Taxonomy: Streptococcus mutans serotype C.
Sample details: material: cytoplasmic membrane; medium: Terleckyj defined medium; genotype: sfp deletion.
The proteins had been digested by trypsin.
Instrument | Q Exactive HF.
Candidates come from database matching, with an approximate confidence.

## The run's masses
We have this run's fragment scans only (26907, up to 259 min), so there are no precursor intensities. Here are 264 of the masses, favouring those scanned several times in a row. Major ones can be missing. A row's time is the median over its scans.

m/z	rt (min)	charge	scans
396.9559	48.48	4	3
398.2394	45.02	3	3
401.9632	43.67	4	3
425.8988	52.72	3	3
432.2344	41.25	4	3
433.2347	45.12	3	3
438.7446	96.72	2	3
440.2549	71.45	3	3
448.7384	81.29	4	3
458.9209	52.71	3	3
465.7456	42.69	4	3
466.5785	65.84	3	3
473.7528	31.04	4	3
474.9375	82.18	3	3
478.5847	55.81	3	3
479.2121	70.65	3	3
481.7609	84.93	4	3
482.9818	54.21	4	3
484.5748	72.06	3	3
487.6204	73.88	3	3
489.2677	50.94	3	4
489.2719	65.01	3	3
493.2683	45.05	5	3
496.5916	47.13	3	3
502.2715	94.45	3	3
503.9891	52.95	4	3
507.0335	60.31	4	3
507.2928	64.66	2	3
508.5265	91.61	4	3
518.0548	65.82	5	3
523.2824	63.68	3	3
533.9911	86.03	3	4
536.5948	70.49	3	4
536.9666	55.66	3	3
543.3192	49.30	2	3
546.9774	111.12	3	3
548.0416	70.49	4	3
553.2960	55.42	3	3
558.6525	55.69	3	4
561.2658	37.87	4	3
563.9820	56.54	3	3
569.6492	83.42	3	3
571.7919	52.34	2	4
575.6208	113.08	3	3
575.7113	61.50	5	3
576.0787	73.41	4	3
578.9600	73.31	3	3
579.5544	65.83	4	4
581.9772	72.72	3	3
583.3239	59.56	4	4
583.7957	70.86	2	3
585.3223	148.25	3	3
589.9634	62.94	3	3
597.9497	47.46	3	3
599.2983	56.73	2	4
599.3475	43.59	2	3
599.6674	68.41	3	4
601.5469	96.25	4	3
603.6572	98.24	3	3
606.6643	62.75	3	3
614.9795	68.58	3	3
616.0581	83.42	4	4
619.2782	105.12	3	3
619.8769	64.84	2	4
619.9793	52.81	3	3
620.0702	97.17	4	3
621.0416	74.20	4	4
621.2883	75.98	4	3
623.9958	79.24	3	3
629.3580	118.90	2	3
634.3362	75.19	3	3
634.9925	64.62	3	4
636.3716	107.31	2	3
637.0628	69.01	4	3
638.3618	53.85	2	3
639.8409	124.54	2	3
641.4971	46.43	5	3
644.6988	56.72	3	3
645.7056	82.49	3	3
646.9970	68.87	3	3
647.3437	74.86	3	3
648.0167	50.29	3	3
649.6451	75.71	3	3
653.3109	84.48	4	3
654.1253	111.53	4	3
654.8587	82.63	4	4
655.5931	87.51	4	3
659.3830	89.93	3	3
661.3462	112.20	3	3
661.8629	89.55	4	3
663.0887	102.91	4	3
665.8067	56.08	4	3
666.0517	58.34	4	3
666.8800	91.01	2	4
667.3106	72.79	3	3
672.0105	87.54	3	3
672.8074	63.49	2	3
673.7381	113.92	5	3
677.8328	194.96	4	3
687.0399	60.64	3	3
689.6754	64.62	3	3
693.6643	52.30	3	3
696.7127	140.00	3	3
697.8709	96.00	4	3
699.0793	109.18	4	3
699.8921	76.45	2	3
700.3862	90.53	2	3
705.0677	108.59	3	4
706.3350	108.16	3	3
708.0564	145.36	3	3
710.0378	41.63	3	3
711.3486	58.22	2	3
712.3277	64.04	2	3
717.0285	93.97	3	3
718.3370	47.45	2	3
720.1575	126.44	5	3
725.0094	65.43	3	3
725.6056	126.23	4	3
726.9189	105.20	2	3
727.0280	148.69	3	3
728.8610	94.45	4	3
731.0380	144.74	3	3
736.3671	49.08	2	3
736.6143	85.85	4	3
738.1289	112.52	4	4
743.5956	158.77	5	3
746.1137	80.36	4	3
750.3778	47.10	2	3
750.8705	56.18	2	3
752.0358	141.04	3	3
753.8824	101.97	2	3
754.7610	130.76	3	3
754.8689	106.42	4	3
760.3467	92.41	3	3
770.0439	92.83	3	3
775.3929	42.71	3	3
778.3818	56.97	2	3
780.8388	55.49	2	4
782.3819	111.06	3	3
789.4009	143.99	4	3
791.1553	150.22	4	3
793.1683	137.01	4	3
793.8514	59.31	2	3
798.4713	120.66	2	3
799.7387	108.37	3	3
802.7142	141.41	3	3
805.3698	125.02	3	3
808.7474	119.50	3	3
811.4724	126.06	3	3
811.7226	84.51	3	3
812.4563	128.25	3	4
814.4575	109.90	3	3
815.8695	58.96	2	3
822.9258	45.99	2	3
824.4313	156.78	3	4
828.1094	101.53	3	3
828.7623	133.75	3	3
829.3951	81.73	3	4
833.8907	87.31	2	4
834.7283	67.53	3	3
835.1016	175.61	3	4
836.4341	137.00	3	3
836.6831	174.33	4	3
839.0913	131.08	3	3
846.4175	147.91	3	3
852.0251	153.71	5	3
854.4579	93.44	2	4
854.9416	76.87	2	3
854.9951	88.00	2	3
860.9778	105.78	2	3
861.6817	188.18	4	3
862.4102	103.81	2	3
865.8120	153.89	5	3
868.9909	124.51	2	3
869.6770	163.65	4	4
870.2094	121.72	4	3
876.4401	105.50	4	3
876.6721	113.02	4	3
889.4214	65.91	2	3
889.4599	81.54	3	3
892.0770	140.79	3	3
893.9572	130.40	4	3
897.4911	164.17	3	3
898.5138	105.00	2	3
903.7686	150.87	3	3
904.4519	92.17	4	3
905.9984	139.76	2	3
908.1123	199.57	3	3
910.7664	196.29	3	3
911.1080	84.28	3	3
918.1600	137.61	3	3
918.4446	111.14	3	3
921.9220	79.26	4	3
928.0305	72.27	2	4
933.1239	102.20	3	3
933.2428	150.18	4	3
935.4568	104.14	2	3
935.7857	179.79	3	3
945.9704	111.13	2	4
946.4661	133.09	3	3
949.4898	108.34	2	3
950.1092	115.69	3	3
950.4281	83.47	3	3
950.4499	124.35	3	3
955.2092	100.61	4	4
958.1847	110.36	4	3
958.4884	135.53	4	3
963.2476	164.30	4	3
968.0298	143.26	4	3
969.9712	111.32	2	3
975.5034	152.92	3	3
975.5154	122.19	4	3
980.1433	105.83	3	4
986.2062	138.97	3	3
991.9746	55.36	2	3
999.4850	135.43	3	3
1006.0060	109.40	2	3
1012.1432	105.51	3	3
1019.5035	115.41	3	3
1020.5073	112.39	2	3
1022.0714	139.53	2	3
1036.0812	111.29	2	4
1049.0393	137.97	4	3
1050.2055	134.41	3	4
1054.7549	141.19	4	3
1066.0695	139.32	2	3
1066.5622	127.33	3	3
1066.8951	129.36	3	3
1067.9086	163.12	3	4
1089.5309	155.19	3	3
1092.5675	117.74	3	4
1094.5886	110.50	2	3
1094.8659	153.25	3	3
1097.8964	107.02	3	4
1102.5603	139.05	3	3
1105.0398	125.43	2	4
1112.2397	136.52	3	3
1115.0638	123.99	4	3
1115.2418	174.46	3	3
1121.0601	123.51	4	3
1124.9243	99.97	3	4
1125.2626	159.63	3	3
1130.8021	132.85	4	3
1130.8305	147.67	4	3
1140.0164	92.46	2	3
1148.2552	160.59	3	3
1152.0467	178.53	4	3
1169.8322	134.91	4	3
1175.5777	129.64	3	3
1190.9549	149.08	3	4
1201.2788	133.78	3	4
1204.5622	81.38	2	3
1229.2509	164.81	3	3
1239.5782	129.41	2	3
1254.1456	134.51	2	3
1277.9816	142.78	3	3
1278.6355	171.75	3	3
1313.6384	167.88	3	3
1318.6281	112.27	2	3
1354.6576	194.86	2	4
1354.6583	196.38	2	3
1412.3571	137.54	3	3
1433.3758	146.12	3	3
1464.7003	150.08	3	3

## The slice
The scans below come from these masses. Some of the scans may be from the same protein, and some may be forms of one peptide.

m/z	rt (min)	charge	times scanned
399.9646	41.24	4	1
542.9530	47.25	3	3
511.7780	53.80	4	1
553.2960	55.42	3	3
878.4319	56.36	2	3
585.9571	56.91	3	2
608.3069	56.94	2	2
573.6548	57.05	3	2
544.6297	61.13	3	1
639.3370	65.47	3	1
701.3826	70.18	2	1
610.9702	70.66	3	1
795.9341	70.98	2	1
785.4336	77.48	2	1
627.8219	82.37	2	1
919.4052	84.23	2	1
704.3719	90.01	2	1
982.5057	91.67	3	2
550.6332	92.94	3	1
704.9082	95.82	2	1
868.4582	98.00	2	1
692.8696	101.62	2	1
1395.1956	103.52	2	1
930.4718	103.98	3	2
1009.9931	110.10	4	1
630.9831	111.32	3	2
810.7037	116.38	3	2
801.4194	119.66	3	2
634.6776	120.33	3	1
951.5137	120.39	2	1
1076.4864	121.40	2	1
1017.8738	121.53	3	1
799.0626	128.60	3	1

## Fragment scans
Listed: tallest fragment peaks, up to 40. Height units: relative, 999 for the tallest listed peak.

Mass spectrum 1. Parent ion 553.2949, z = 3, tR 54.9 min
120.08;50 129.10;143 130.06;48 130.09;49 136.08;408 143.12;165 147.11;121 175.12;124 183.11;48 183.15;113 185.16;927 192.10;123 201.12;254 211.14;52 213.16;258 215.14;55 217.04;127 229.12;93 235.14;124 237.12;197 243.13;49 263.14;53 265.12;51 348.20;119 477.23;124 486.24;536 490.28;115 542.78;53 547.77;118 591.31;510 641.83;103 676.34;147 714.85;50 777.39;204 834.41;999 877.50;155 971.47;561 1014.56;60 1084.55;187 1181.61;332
Matched peaks: 175.12 = y1, 490.28 = y4, 676.34 = y6, 777.39 = y7, 834.41 = y8, 971.47 = y9, 486.24 = y9²⁺, 1084.55 = y10, 542.78 = y10²⁺, 1181.61 = y11, 591.31 = y11²⁺, 641.83 = y12²⁺, 213.16 = b2, 477.23 = y9-H2O²⁺, 714.85 = y13-NH3²⁺, 185.16 = a2, 183.15 = int(PL-CO), 211.14 = int(PL), 235.14 = int(VY-CO), 237.12 = int(YT-CO), 263.14 = int(VY), 265.12 = int(YT), 348.20 = int(PLH), 136.08 = immonium Y
Possible sequences:
  IVYTPLHGTGEMLAR	confident, 99%

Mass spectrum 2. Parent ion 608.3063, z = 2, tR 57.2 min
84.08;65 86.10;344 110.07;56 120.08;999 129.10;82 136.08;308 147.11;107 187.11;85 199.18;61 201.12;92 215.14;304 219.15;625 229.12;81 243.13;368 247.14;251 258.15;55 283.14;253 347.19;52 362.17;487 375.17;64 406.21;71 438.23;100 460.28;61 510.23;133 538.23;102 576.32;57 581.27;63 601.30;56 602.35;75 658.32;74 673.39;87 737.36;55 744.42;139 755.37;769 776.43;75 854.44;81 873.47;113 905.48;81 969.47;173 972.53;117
Matched peaks: 147.11 = y1, 438.23 = y4, 601.30 = y5, 658.32 = y6, 755.37 = y7, 854.44 = y8, 969.47 = y9, 247.14 = b2, 362.17 = b3, 129.10 = y1-H2O, 201.12 = y2-NH3, 219.15 = a2, 375.17 = int(PGYG), 538.23 = int(PGYGY), 84.08 = immonium K-NH3, 120.08 = immonium F, 136.08 = immonium Y
Possible sequences:
  FVDVPGYGYAK	confident, 99%
Probable second peptide in the scan: LEVEAAAALAEK, charge 2, m/z 607.83; its peaks: 243.13 = b2, 347.19 = y3, 602.35 = y6, 673.39 = y7, 744.42 = y8, 873.47 = y9, 972.53 = y10

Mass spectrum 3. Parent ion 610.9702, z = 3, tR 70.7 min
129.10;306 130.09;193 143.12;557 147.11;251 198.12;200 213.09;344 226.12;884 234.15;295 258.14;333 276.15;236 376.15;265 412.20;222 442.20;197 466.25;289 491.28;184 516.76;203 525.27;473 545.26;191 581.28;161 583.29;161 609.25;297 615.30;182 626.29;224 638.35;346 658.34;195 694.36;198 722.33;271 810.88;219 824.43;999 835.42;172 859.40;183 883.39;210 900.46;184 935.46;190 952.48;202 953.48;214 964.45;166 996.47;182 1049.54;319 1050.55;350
Matched peaks: 147.11 = y1, 276.15 = y2, 609.25 = y5, 722.33 = y6, 835.42 = y7, 964.45 = y8, 615.30 = y10²⁺, 810.88 = y13²⁺, 859.40 = y14²⁺, 996.47 = b8, 129.10 = y1-H2O, 130.09 = y1-NH3, 258.14 = y2-H2O, 545.26 = y5-CH4SO, 658.34 = y6-CH4SO, 900.46 = y8-CH4SO, 583.29 = y10-CH4SO²⁺, 638.35 = b11-H2O²⁺, 376.15 = int(PDY), 626.29 = int(PDYLH)
Possible sequences:
  LPDYLHQELLAM(ox)DEK	confident, 99%

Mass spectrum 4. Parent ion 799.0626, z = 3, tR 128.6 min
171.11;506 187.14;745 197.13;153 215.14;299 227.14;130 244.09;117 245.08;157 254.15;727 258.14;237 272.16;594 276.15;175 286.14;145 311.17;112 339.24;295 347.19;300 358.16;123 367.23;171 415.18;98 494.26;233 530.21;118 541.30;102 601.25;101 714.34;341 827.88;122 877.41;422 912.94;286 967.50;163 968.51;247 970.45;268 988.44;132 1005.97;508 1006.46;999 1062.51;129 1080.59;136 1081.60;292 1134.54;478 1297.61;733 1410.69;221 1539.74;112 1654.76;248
Matched peaks: 276.15 = y2, 347.19 = y3, 494.26 = y4, 714.34 = y6, 877.41 = y7, 1134.54 = y9, 1297.61 = y10, 1410.69 = y11, 1539.74 = y12, 1654.76 = y13, 827.88 = y13²⁺, 912.94 = y15²⁺, 970.45 = y16²⁺, 1005.97 = y17²⁺, 1062.51 = y18²⁺, 171.11 = b2, 272.16 = b3, 258.14 = y2-H2O, 988.44 = y8-H2O, 254.15 = b3-H2O, 367.23 = b4-H2O, 187.14 = int(LT-CO), 197.13 = int(LT-H2O), 215.14 = int(LT), 244.09 = int(ADG), 245.08 = int(DE), 286.14 = int(DGI), 358.16 = int(IDE), 415.18 = int(GIDE)
Possible sequences:
  GLTLADGIDEIYKEYGYFAEK	confident, 99%

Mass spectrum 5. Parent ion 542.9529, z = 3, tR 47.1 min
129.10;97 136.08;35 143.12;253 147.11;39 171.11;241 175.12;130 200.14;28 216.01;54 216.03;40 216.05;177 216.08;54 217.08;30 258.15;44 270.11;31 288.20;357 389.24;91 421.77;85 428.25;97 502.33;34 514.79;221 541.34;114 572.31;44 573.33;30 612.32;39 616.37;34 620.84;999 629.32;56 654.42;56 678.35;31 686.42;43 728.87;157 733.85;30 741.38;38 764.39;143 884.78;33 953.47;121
Matched peaks: 175.12 = y1, 288.20 = y2, 573.33 = y5, 686.42 = y6, 421.77 = y7²⁺, 514.79 = y9²⁺, 572.31 = y10²⁺, 620.84 = y11²⁺, 678.35 = y12²⁺, 728.87 = y13²⁺, 764.39 = y14²⁺, 171.11 = b2, 612.32 = y11-NH3²⁺, 143.12 = a2, 217.08 = int(TD)
Possible sequences:
  VATDPDADRLGVEIR	confident, 99%

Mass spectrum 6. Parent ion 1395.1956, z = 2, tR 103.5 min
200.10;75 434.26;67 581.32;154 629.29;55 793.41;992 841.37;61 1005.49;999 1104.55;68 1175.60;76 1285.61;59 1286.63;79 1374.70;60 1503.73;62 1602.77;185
Matched peaks: 434.26 = y4, 581.32 = y5, 793.41 = y7, 1005.49 = y9, 1104.55 = y10, 1175.60 = y11, 1374.70 = y13, 1503.73 = y14, 1286.63 = y12-NH3, 200.10 = int(AQ)
Possible sequences:
  ALAQAGFDSVQVVEAQAVPDPDFSTVK	fairly confident, 90%

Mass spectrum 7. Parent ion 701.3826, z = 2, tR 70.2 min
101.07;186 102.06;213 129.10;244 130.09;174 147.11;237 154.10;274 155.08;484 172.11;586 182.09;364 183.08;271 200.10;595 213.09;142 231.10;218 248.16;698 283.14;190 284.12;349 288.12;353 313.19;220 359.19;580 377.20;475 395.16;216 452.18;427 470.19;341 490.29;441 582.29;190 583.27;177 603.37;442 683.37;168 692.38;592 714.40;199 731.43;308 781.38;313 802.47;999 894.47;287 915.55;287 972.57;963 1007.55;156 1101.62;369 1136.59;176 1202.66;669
Matched peaks: 147.11 = y1, 248.16 = y2, 377.20 = y3, 490.29 = y4, 603.37 = y5, 731.43 = y6, 802.47 = y7, 915.55 = y8, 972.57 = y9, 1101.62 = y10, 1202.66 = y11, 200.10 = b2, 129.10 = y1-H2O, 130.09 = y1-NH3, 359.19 = y3-H2O, 714.40 = y6-NH3, 182.09 = b2-H2O, 183.08 = b2-NH3, 283.14 = b3-H2O, 284.12 = b3-NH3, 470.19 = b5-NH3, 582.29 = b6-H2O, 583.27 = b6-NH3, 781.38 = b8-H2O, 894.47 = b9-H2O, 1007.55 = b10-H2O, 1136.59 = b11-H2O, 101.07 = a1, 172.11 = a2, 692.38 = parent-H2O²⁺, 213.09 = int(TE-H2O), 231.10 = int(TE), 288.12 = int(TEG), 313.19 = int(LAQ), 102.06 = immonium E
Possible sequences:
  QATEGLAQLIETK	confident, 99%

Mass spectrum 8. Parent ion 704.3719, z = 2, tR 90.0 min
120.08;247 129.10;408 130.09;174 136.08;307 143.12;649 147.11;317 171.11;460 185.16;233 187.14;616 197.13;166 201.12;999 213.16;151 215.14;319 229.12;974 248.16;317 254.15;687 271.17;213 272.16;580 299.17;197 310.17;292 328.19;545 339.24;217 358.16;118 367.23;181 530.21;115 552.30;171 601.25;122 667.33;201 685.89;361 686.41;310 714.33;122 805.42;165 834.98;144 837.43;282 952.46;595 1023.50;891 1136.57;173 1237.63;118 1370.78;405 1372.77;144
Relative to scan 4, the neutral mass is about 987.44 Da lighter. Recurring here: that scan's b2 and b3. Shifted by that mass: scan 4's y10 to 310.17 (y2 here), y12 to 552.30 (y4 here), y13 to 667.33 (y5 here).
Matched peaks: 147.11 = y1, 310.17 = y2, 552.30 = y4, 667.33 = y5, 837.43 = y7, 952.46 = y8, 1023.50 = y9, 1136.57 = y10, 1237.63 = y11, 171.11 = b2, 272.16 = b3, 129.10 = y1-H2O, 130.09 = y1-NH3, 254.15 = b3-H2O, 367.23 = b4-H2O, 143.12 = a2, 187.14 = int(LT-CO), 197.13 = int(LT-H2O), 201.12 = int(ID-CO), 215.14 = int(LT), 229.12 = int(ID), 358.16 = int(IDE), 136.08 = immonium Y
Possible sequences:
  GLTLADGIDEIYK	confident, 99%

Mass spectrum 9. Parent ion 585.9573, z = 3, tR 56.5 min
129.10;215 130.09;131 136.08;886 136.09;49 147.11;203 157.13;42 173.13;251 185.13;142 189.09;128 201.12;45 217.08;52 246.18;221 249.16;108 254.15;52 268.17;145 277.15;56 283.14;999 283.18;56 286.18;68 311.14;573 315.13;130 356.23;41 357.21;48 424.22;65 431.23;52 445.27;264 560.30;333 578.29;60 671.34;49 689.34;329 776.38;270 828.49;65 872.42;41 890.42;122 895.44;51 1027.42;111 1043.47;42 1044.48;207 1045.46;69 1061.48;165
Matched peaks: 147.11 = y1, 246.18 = y2, 445.27 = y4, 560.30 = y5, 689.34 = y6, 776.38 = y7, 890.42 = y8, 1061.48 = y10, 311.14 = b2, 424.22 = b3, 129.10 = y1-H2O, 130.09 = y1-NH3, 356.23 = y3-H2O, 357.21 = y3-NH3, 671.34 = y6-H2O, 872.42 = y8-H2O, 1043.47 = y10-H2O, 1044.48 = y10-NH3, 578.29 = b5-H2O, 283.14 = a2, 157.13 = int(IA-CO), 173.13 = int(TV-CO), 185.13 = int(IA), 189.09 = int(SE-CO), 201.12 = int(TV), 217.08 = int(SE), 249.16 = int(YI-CO), 268.17 = int(IAT-H2O), 277.15 = int(YI), 286.18 = int(IAT), 315.13 = int(DAQ), 136.08 = immonium Y
Possible sequences:
  FYIATVGNNSEDAQVK	confident, 99%

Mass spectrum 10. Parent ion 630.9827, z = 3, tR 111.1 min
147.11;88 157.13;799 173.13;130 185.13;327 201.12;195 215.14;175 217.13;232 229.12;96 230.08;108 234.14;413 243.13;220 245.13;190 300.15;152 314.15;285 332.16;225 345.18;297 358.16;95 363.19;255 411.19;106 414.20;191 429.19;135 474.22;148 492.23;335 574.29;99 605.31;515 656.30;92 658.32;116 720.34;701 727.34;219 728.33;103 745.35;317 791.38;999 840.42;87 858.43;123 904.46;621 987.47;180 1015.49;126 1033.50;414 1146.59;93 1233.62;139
Matched peaks: 147.11 = y1, 234.14 = y2, 363.19 = y3, 492.23 = y4, 605.31 = y5, 720.34 = y6, 791.38 = y7, 904.46 = y8, 1033.50 = y9, 1146.59 = y10, 1233.62 = y11, 185.13 = b2, 414.20 = b4, 658.32 = b6, 745.35 = b7, 858.43 = b8, 987.47 = b9, 345.18 = y3-H2O, 474.22 = y4-H2O, 1015.49 = y9-H2O, 727.34 = b7-H2O, 840.42 = b8-H2O, 157.13 = a2, 173.13 = int(SI-CO), 201.12 = int(SI), 215.14 = int(IE-CO), 217.13 = int(PF-CO), 229.12 = int(DL), 230.08 = int(ND), 243.13 = int(IE), 245.13 = int(PF), 300.15 = int(LAD), 314.15 = int(PFS-H2O), 332.16 = int(PFS), 358.16 = int(DLE)
Possible sequences:
  AINDPFSIELADLEESK	confident, 99%

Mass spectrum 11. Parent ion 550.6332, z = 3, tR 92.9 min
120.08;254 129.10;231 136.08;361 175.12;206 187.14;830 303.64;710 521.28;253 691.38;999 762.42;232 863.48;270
Matched peaks: 175.12 = y1, 521.28 = y4, 691.38 = y6, 762.42 = y7, 863.48 = y8, 187.14 = a2, 120.08 = immonium F
Possible sequences:
  TITAAESLTAGLFQAR	fairly confident, 90%

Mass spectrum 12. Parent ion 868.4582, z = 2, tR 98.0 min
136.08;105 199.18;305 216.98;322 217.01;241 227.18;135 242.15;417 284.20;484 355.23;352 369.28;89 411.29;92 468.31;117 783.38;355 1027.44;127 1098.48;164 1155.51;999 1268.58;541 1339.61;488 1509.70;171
Matched peaks: 783.38 = y6, 1027.44 = y8, 1098.48 = y9, 1155.51 = y10, 1268.58 = y11, 1339.61 = y12, 227.18 = b2, 284.20 = b3, 468.31 = b5, 199.18 = a2, 242.15 = int(GIA), 355.23 = int(IGIA), 136.08 = immonium Y
Possible sequences:
  LIGIALGAEDYVTNMR	confident, 99%

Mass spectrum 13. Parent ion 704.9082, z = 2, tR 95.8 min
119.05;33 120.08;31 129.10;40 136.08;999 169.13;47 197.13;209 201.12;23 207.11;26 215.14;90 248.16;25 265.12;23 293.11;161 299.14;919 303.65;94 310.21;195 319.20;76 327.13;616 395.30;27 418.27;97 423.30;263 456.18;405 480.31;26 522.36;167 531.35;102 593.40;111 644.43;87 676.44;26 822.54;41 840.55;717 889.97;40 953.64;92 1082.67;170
Matched peaks: 248.16 = y2, 319.20 = y3, 418.27 = y4, 531.35 = y5, 644.43 = y6, 840.55 = y8, 953.64 = y9, 1082.67 = y10, 327.13 = b2, 456.18 = b3, 129.10 = y1-H2O, 822.54 = y8-H2O, 299.14 = a2, 169.13 = int(PV-CO), 197.13 = int(PV), 265.12 = int(YE-CO), 293.11 = int(YE), 310.21 = int(IPV), 423.30 = int(IPVI), 522.36 = int(PVILV), 593.40 = int(PVILVA), 136.08 = immonium Y
Possible sequences:
  YYEIPVILVATK	confident, 99%

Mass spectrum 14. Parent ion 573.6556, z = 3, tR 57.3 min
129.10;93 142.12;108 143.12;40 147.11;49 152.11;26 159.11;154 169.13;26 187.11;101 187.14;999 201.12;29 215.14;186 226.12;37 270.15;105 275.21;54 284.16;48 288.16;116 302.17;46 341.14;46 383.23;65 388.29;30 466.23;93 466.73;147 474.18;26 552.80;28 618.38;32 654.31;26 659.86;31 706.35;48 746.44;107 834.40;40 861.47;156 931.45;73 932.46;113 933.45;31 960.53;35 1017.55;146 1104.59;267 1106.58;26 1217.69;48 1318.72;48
Matched peaks: 147.11 = y1, 275.21 = y2, 388.29 = y3, 618.38 = y5, 746.44 = y7, 861.47 = y8, 960.53 = y9, 1017.55 = y10, 1104.59 = y11, 552.80 = y11²⁺, 1318.72 = y13, 659.86 = y13²⁺, 215.14 = b2, 302.17 = b3, 129.10 = y1-H2O, 284.16 = b3-H2O, 383.23 = b4-H2O, 187.14 = a2, 159.11 = int(SV-CO), 187.11 = int(SV), 201.12 = int(IS), 270.15 = int(SVT-H2O), 288.16 = int(SVT)
Possible sequences:
  TISVTLSGVDGATEIKK	confident, 99%

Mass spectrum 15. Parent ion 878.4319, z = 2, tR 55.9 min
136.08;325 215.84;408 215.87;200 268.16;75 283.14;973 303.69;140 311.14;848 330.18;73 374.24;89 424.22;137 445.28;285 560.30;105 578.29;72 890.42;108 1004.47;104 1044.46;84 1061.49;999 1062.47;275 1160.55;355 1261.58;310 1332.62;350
The same neutral mass as scan 9, at another charge. The peaks in common include that scan's b2, b3, y4, y5, y8 and y10.
Matched peaks: 374.24 = y3, 445.28 = y4, 560.30 = y5, 890.42 = y8, 1004.47 = y9, 1061.49 = y10, 1160.55 = y11, 1261.58 = y12, 1332.62 = y13, 311.14 = b2, 424.22 = b3, 1044.46 = y10-NH3, 578.29 = b5-H2O, 283.14 = a2, 136.08 = immonium Y
Possible sequences:
  FYIATVGNNSEDAQVK	confident, 99%

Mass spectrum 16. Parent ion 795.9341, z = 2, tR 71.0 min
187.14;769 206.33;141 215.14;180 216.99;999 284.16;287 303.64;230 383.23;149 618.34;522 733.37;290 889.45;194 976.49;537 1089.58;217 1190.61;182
Compared with scan 14, this peptide measures about 128.09 Da lighter. Recurring here: that scan's b2. Moved by the same mass: that scan's y7 to 618.34 (y6 here), y8 to 733.37 (y7 here), y10 to 889.45 (y9 here), y11 to 976.49 (y10 here), y13 to 1190.61 (y12 here).
Matched peaks: 618.34 = y6, 733.37 = y7, 889.45 = y9, 976.49 = y10, 1089.58 = y11, 1190.61 = y12, 215.14 = b2, 284.16 = b3-H2O, 383.23 = b4-H2O, 187.14 = a2
Possible sequences:
  TISVTLSGVDGATEIK	fairly confident, 90%

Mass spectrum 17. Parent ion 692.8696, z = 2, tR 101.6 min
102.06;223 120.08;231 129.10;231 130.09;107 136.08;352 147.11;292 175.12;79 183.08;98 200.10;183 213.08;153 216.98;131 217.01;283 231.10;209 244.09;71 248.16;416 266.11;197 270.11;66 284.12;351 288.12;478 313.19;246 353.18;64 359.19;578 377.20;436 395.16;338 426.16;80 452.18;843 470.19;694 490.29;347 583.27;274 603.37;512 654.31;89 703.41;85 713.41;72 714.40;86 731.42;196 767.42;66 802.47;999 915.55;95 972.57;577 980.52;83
Relative to scan 7, the neutral mass is about 17.03 Da lighter. The peaks in common include scan 7's y2, y3, y4, y5, y6, y7, y8 and y9. Shifted by that mass: scan 7's b2 to 183.08.
Matched peaks: 147.11 = y1, 248.16 = y2, 377.20 = y3, 490.29 = y4, 603.37 = y5, 731.42 = y6, 802.47 = y7, 915.55 = y8, 972.57 = y9, 183.08 = b2, 284.12 = b3, 470.19 = b5, 583.27 = b6, 654.31 = b7, 129.10 = y1-H2O, 130.09 = y1-NH3, 359.19 = y3-H2O, 713.41 = y6-H2O, 714.40 = y6-NH3, 266.11 = b3-H2O, 395.16 = b4-H2O, 452.18 = b5-H2O, 200.10 = int(AQ), 213.08 = int(TE-H2O), 231.10 = int(TE), 270.11 = int(TEG-H2O), 288.12 = int(TEG), 313.19 = int(LAQ), 102.06 = immonium E
Possible sequences:
  (pyro)-QATEGLAQLIETK	confident, 99%

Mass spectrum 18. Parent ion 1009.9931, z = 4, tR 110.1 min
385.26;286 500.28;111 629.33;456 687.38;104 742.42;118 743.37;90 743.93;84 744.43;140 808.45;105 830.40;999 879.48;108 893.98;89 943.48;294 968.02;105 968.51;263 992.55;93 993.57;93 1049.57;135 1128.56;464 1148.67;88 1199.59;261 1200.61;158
Matched peaks: nothing assigned
Possible sequences: unassigned
Seems to contain ions of: RLFPDIHLGVGPAIQDGFYYDTDNEAGQISNEDLPR, charge 4, m/z 1008.99; its peaks: 385.26 = y3, 500.28 = y4, 742.42 = b6, 743.37 = y6, 830.40 = y7, 879.48 = b7, 943.48 = y8, 1128.56 = y10

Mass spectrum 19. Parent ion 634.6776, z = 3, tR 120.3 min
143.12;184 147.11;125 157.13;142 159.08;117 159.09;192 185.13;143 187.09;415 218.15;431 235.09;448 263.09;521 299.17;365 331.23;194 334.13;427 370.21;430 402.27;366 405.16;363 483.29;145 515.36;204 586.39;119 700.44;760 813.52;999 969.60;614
Matched peaks: 147.11 = y1, 218.15 = y2, 331.23 = y3, 402.27 = y4, 515.36 = y5, 586.39 = y6, 700.44 = y7, 813.52 = y8, 969.60 = y10, 263.09 = b2, 334.13 = b3, 405.16 = b4, 235.09 = a2, 157.13 = int(AI-CO), 159.08 = int(SA), 185.13 = int(AI), 299.17 = int(LNA), 370.21 = int(NALA)
Possible sequences:
  MMAAIESAQGVLNALAIAK	confident, 99%

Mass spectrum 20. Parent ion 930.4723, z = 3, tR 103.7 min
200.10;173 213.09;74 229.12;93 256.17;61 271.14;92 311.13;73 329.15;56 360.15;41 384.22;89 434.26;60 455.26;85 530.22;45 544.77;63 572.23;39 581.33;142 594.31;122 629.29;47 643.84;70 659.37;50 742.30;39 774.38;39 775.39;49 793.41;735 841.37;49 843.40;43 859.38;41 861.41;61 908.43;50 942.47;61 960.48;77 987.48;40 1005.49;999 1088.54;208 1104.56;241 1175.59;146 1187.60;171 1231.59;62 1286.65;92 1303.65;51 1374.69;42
Same neutral mass as scan 6, in a different charge state and at about the same time. Recurring here: scan 6's y4, y5, y7, y9, y10, y11 and y13.
Matched peaks: 434.26 = y4, 581.33 = y5, 793.41 = y7, 908.43 = y8, 1005.49 = y9, 1104.56 = y10, 1175.59 = y11, 1303.65 = y12, 1374.69 = y13, 256.17 = b3, 384.22 = b4, 455.26 = b5, 774.38 = b8, 861.41 = b9, 960.48 = b10, 1088.54 = b11, 1187.60 = b12, 775.39 = y7-H2O, 987.48 = y9-H2O, 843.40 = b9-H2O, 942.47 = b10-H2O, 200.10 = int(AQ), 213.09 = int(PD), 229.12 = int(VE), 271.14 = int(AQA), 311.13 = int(EAQ-H2O), 329.15 = int(EAQ), 360.15 = int(PDF), 572.23 = int(PDPDF)
Possible sequences:
  ALAQAGFDSVQVVEAQAVPDPDFSTVK	confident, 99%

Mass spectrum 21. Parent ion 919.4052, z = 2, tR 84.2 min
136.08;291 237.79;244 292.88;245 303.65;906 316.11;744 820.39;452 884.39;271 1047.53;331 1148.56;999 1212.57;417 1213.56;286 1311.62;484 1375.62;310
Matched peaks: 884.39 = y8, 1212.57 = y11, 1375.62 = y12, 316.11 = b3, 820.39 = y8-CH4SO, 1047.53 = y10-CH4SO, 136.08 = immonium Y
Possible sequences:
  EDAFYTNLEFGTAGM(ox)R	fairly confident, 90%

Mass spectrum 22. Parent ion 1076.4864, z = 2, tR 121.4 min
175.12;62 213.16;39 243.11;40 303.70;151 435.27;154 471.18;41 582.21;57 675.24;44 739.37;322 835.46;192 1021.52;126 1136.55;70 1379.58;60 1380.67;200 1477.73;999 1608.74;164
Matched peaks: 175.12 = y1, 435.27 = y3, 835.46 = y7, 1021.52 = y9, 1136.55 = y10, 1380.67 = y12, 1477.73 = y13, 739.37 = y13²⁺, 1608.74 = y14, 675.24 = b7, 243.11 = int(GGQ)
Possible sequences:
  GEDGGQMPPFDADALTDFIR	fairly confident, 90%

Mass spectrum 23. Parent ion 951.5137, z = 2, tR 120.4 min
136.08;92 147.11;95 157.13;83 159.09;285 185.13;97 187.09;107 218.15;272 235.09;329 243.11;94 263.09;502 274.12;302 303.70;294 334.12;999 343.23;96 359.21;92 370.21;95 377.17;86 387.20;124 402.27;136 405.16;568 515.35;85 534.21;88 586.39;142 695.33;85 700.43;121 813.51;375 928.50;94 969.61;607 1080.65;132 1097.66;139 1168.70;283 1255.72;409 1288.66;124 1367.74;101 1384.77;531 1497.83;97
Same neutral mass as scan 19, at another charge and at about the same time. The peaks in common include scan 19's y1, y2, y4, y5, y6, y7, y8 and y10.
Matched peaks: 147.11 = y1, 218.15 = y2, 402.27 = y4, 515.35 = y5, 586.39 = y6, 700.43 = y7, 813.51 = y8, 969.61 = y10, 1097.66 = y11, 1168.70 = y12, 1255.72 = y13, 1384.77 = y14, 263.09 = b2, 334.12 = b3, 405.16 = b4, 1080.65 = y11-NH3, 1367.74 = y14-NH3, 235.09 = a2, 377.17 = a4, 157.13 = int(AI-CO), 185.13 = int(AI), 274.12 = int(MAA), 370.21 = int(NALA), 387.20 = int(MAAI)
Possible sequences:
  MMAAIESAQGVLNALAIAK	confident, 99%

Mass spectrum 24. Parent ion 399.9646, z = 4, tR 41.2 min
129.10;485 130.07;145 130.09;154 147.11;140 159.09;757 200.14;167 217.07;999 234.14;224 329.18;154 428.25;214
Matched peaks: 147.11 = y1, 234.14 = y2, 200.14 = b2, 329.18 = b3, 428.25 = b4, 129.10 = y1-H2O, 130.09 = y1-NH3, 159.09 = immonium W
Possible sequences:
  AKEVVWAIHEAESK	fairly confident, 90%

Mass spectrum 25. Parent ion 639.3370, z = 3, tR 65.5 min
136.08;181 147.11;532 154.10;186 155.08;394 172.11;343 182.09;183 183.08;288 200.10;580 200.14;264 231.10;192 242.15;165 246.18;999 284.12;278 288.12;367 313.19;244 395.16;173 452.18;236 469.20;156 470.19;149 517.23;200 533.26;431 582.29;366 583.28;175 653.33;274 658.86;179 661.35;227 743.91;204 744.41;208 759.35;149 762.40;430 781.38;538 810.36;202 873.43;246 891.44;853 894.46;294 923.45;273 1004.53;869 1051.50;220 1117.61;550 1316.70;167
Against scan 7, this peptide measures about 514.24 Da heavier. The peaks in common include that scan's b2 and y1. Moved by the same mass: scan 7's y2 to 762.40 (y7 here), y3 to 891.44 (y8 here), y4 to 1004.53 (y9 here), y5 to 1117.61 (y10 here), y7 to 1316.70 (y12 here).
Matched peaks: 147.11 = y1, 246.18 = y2, 533.26 = y5, 661.35 = y6, 762.40 = y7, 891.44 = y8, 1004.53 = y9, 1117.61 = y10, 1316.70 = y12, 658.86 = y12²⁺, 743.91 = y14²⁺, 200.10 = b2, 873.43 = y8-H2O, 182.09 = b2-H2O, 183.08 = b2-NH3, 284.12 = b3-NH3, 469.20 = b5-H2O, 470.19 = b5-NH3, 582.29 = b6-H2O, 653.33 = b7-H2O, 781.38 = b8-H2O, 172.11 = a2, 231.10 = int(TE), 242.15 = int(QL), 288.12 = int(TEG), 313.19 = int(LAQ), 744.41 = y14²⁺ isotope
Possible sequences:
  QATEGLAQLIETKGDDVK	confident, 99%

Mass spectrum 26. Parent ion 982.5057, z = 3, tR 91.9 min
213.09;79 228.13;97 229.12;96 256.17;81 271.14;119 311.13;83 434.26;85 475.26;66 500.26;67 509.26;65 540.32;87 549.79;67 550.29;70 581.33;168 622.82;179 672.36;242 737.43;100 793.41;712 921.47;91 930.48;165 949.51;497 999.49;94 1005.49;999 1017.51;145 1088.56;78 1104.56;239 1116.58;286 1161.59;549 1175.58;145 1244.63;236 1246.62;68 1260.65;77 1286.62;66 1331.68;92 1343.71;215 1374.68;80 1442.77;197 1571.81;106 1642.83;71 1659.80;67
Relative to scan 20, this peptide measures about 156.10 Da heavier. Shared peaks include scan 20's y4, y5, y7, y9, y10, y11 and y13. Moved by the same mass: scan 20's b4 to 540.32 (b5 here), b8 to 930.48 (b9 here), b9 to 1017.51 (b10 here), b10 to 1116.58 (b11 here), b11 to 1244.63 (b12 here).
Matched peaks: 434.26 = y4, 581.33 = y5, 793.41 = y7, 1005.49 = y9, 1104.56 = y10, 1175.58 = y11, 1374.68 = y13, 540.32 = b5, 930.48 = b9, 1017.51 = b10, 509.26 = b10²⁺, 1116.58 = b11, 1244.63 = b12, 622.82 = b12²⁺, 1343.71 = b13, 672.36 = b13²⁺, 1442.77 = b14, 1571.81 = b15, 921.47 = b18²⁺, 1286.62 = y12-NH3, 999.49 = b10-H2O, 500.26 = b10-H2O²⁺, 549.79 = b11-H2O²⁺, 550.29 = b11-NH3²⁺, 213.09 = int(PD), 228.13 = int(VQ), 229.12 = int(VE), 256.17 = int(ALA), 271.14 = int(AQA)
Possible sequences:
  RALAQAGFDSVQVVEAQAVPDPDFSTVK	confident, 99%

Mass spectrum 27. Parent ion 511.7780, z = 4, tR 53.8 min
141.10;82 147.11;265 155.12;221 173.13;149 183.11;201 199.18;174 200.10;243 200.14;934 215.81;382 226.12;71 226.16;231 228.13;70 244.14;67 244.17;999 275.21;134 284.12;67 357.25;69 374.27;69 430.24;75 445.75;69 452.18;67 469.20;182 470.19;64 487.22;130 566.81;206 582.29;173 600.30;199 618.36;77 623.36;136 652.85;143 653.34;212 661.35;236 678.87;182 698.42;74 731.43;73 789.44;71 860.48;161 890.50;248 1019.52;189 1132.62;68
Relative to scan 25, this peptide measures about 128.09 Da heavier. Shared peaks include that scan's b2 and y1. Shifted by that mass: that scan's y2 to 374.27 (y3 here), y5 to 661.35 (y6 here), y6 to 789.44 (y7 here), y7 to 890.50 (y8 here), y8 to 1019.52 (y9 here).
Matched peaks: 147.11 = y1, 275.21 = y2, 374.27 = y3, 661.35 = y6, 789.44 = y7, 890.50 = y8, 445.75 = y8²⁺, 1019.52 = y9, 1132.62 = y10, 566.81 = y10²⁺, 623.36 = y11²⁺, 200.10 = b2, 487.22 = b5, 600.30 = b6, 357.25 = y3-NH3, 678.87 = y12-NH3²⁺, 284.12 = b3-NH3, 469.20 = b5-H2O, 470.19 = b5-NH3, 582.29 = b6-H2O
Possible sequences:
  QATEGLAQLIETKGDDVKK	confident, 99%

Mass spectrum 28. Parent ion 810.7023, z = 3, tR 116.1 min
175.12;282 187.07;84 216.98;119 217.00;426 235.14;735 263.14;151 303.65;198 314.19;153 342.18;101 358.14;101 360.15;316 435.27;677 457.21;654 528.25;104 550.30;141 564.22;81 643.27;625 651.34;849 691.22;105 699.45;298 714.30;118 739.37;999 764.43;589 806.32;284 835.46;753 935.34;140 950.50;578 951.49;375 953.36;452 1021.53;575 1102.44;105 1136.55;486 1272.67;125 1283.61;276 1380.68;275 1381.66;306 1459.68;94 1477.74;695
Against scan 22, the neutral mass is about 278.13 Da heavier. Shared peaks include scan 22's y1, y3, y7, y9, y10, y12, y13 and y13²⁺. Shifted by that mass: scan 22's b7 to 953.36 (b9 here).
Matched peaks: 175.12 = y1, 435.27 = y3, 550.30 = y4, 651.34 = y5, 764.43 = y6, 835.46 = y7, 950.50 = y8, 1021.53 = y9, 1136.55 = y10, 1283.61 = y11, 1380.68 = y12, 1477.74 = y13, 739.37 = y13²⁺, 263.14 = b2, 564.22 = b5, 806.32 = b8, 953.36 = b9, 935.34 = b9-H2O, 235.14 = a2, 187.07 = int(GE), 342.18 = int(PPF), 358.14 = int(DGGQ), 360.15 = int(PFD), 457.21 = int(PPFD), 528.25 = int(PPFDA), 643.27 = int(PPFDAD)
Possible sequences:
  VYGEDGGQM(ox)PPFDADALTDFIR	confident, 99%

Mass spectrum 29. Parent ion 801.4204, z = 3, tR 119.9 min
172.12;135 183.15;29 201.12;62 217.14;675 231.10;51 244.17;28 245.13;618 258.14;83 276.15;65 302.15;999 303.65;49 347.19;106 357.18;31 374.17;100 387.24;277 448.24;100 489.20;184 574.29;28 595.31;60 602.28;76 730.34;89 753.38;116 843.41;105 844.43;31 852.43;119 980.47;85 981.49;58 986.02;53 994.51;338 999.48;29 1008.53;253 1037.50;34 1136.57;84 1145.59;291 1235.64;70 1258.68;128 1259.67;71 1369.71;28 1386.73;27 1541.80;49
Matched peaks: 276.15 = y2, 347.19 = y3, 448.24 = y4, 595.31 = y5, 753.38 = y7, 1008.53 = y10, 1145.59 = y11, 1258.68 = y12, 1386.73 = y13, 994.51 = y18²⁺, 245.13 = b2, 302.15 = b3, 258.14 = y2-H2O, 1369.71 = y13-NH3, 217.14 = a2, 357.18 = int(DLQ), 374.17 = int(PFE), 489.20 = int(PFED), 602.28 = int(PFEDL), 730.34 = int(PFEDLQ)
Possible sequences:
  MLGIPFEDLQLHGVVSAFTAEK	confident, 99%

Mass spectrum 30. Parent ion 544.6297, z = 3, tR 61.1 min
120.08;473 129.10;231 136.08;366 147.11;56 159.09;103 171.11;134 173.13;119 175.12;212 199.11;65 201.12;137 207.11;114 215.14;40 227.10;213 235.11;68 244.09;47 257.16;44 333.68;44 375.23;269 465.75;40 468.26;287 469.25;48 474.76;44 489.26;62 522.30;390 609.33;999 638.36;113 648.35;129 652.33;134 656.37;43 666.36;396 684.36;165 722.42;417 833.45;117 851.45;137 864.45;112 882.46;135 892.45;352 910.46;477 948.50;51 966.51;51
Matched peaks: 175.12 = y1, 375.23 = y3, 522.30 = y4, 609.33 = y5, 722.42 = y6, 851.45 = y7, 948.50 = y8, 474.76 = y8²⁺, 684.36 = b6, 910.46 = b8, 257.16 = y2-NH3, 833.45 = y7-H2O, 465.75 = y8-H2O²⁺, 468.26 = b4-H2O, 666.36 = b6-H2O, 333.68 = b6-H2O²⁺, 892.45 = b8-H2O, 656.37 = a6, 882.46 = a8, 171.11 = int(PT-CO), 173.13 = int(SL-CO), 199.11 = int(PT), 201.12 = int(SL), 207.11 = int(SF-CO), 227.10 = int(PE), 235.11 = int(SF), 120.08 = immonium F
Possible sequences:
  ESLRPTPELSFTVR	confident, 99%

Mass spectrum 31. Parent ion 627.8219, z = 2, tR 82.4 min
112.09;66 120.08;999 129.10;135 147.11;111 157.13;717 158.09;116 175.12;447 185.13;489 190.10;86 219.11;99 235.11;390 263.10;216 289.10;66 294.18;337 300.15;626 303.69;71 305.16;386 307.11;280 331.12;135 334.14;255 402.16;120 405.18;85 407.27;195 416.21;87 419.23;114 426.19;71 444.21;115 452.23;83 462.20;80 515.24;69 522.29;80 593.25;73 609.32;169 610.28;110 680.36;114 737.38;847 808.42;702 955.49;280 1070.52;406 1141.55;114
Matched peaks: 147.11 = y1, 294.18 = y2, 407.27 = y3, 522.29 = y4, 609.32 = y5, 680.36 = y6, 737.38 = y7, 808.42 = y8, 955.49 = y9, 1070.52 = y10, 1141.55 = y11, 185.13 = b2, 300.15 = b3, 129.10 = y1-H2O, 157.13 = a2, 219.11 = int(FA), 235.11 = int(DF-CO), 263.10 = int(DF), 331.12 = int(GASD), 334.14 = int(ADF), 405.18 = int(ADFA), 120.08 = immonium F
Possible sequences:
  LADFAGASDIFK	confident, 99%

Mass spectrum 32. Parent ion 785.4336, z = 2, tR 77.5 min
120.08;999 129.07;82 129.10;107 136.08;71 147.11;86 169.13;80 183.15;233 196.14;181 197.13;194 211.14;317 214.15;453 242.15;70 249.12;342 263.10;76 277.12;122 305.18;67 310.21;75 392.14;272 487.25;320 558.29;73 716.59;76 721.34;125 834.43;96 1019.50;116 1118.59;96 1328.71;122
Matched peaks: 147.11 = y1, 487.25 = y4, 558.29 = y5, 721.34 = y6, 834.43 = y7, 1019.50 = y9, 1118.59 = y10, 1328.71 = y12, 242.15 = b2, 129.10 = y1-H2O, 214.15 = a2, 310.21 = int(PLV), 136.08 = immonium Y
Possible sequences:
  QIPLVNAIYAPNEK	confident, 99%

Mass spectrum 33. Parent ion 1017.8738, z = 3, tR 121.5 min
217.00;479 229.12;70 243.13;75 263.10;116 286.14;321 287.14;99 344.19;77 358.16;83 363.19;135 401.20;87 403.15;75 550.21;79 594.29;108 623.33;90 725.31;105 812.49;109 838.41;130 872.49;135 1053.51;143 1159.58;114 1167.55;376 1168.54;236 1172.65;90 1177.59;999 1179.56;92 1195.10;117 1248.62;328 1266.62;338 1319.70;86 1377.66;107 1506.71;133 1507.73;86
Matched peaks: 363.19 = y3, 623.33 = y5, 838.41 = y7, 1053.51 = y9, 1167.55 = y10, 1266.62 = y11, 872.49 = b8, 1159.58 = b11, 1248.62 = y11-H2O
Possible sequences:
  MKSEIIAVGTEILTGQIVNTNSQFLSEK isolated at M+1	fairly confident, 90%

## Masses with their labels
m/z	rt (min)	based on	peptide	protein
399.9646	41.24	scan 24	AKEVVWAIHEAESK	citE
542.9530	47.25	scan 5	VATDPDADRLGVEIR	Phosphoglucomutase (A0AAX1K4R5)
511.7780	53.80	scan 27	QATEGLAQLIETKGDDVKK	Phosphoglucomutase (A0AAX1K4R5)
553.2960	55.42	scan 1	IVYTPLHGTGEMLAR	Phosphoglucomutase (A0AAX1K4R5)
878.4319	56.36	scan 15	FYIATVGNNSEDAQVK	Phosphoglucomutase (A0AAX1K4R5)
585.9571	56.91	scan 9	FYIATVGNNSEDAQVK	Phosphoglucomutase (A0AAX1K4R5)
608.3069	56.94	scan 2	FVDVPGYGYAK	engB
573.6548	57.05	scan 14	TISVTLSGVDGATEIKK	Phosphoglucomutase (A0AAX1K4R5)
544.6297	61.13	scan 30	ESLRPTPELSFTVR	Phosphoglucomutase (A0AAX1K4R5)
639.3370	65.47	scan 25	QATEGLAQLIETKGDDVK	Phosphoglucomutase (A0AAX1K4R5)
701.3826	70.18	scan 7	QATEGLAQLIETK	Phosphoglucomutase (A0AAX1K4R5)
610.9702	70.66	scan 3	LPDYLHQELLAM(ox)DEK	Phosphoglucomutase (A0AAX1K4R5)
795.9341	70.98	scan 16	TISVTLSGVDGATEIK	Phosphoglucomutase (A0AAX1K4R5)
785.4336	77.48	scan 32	QIPLVNAIYAPNEK	citE
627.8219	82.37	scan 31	LADFAGASDIFK	cinA
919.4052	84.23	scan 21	EDAFYTNLEFGTAGM(ox)R	Phosphoglucomutase (A0AAX1K4R5)
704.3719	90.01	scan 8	GLTLADGIDEIYK	Phosphoglucomutase (A0AAX1K4R5)
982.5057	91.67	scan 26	RALAQAGFDSVQVVEAQAVPDPDFSTVK	Phosphoglucomutase (A0AAX1K4R5)
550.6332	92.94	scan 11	TITAAESLTAGLFQAR	cinA
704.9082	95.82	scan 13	YYEIPVILVATK	engB
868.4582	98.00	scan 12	LIGIALGAEDYVTNMR	citE
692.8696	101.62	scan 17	(pyro)-QATEGLAQLIETK	Phosphoglucomutase (A0AAX1K4R5)
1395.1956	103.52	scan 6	ALAQAGFDSVQVVEAQAVPDPDFSTVK	Phosphoglucomutase (A0AAX1K4R5)
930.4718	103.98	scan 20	ALAQAGFDSVQVVEAQAVPDPDFSTVK	Phosphoglucomutase (A0AAX1K4R5)
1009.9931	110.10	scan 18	unassigned	-
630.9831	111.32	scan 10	AINDPFSIELADLEESK	Phosphoglucomutase (A0AAX1K4R5)
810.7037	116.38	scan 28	VYGEDGGQM(ox)PPFDADALTDFIR	Phosphoglucomutase (A0AAX1K4R5)
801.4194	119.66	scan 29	MLGIPFEDLQLHGVVSAFTAEK	cinA
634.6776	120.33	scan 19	MMAAIESAQGVLNALAIAK	citE
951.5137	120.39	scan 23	MMAAIESAQGVLNALAIAK	citE
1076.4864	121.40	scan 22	GEDGGQMPPFDADALTDFIR	Phosphoglucomutase (A0AAX1K4R5)
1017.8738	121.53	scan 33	MKSEIIAVGTEILTGQIVNTNSQFLSEK isolated at M+1	cinA
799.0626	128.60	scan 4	GLTLADGIDEIYKEYGYFAEK	Phosphoglucomutase (A0AAX1K4R5)

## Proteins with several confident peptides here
- Scans 1, 3, 4, 5, 6, 7, 8, 9, 10, 14, 15, 16, 17, 20, 21, 22, 25, 26, 27, 28 and 30: 18 peptides of Phosphoglucomutase (IGS65_002860, A0AAX1K4R5). These scans cover residues 16-30, 33-48, 65-83, 118-131, 155-193, 232-274, 300-314, 437-474 and 543-558 of its 571 residues.
- Scans 2 and 13: 2 peptides of Probable GTP-binding protein EngB (engB, Q8DUH9). These scans cover residues 77-87 and 136-147 of its 197 residues.
- Scans 11, 29, 31 and 33: 4 peptides of Putative competence-damage inducible protein (cinA, Q8DRX2). These scans cover residues 1-28, 274-301 and 315-336 of its 418 residues.
- Scans 12, 19, 23, 24 and 32: 4 peptides of Citrate lyase subunit beta (citE, A0AAX1K3W3). These scans cover residues 124-142, 147-162, 226-239 and 244-257 of its 300 residues.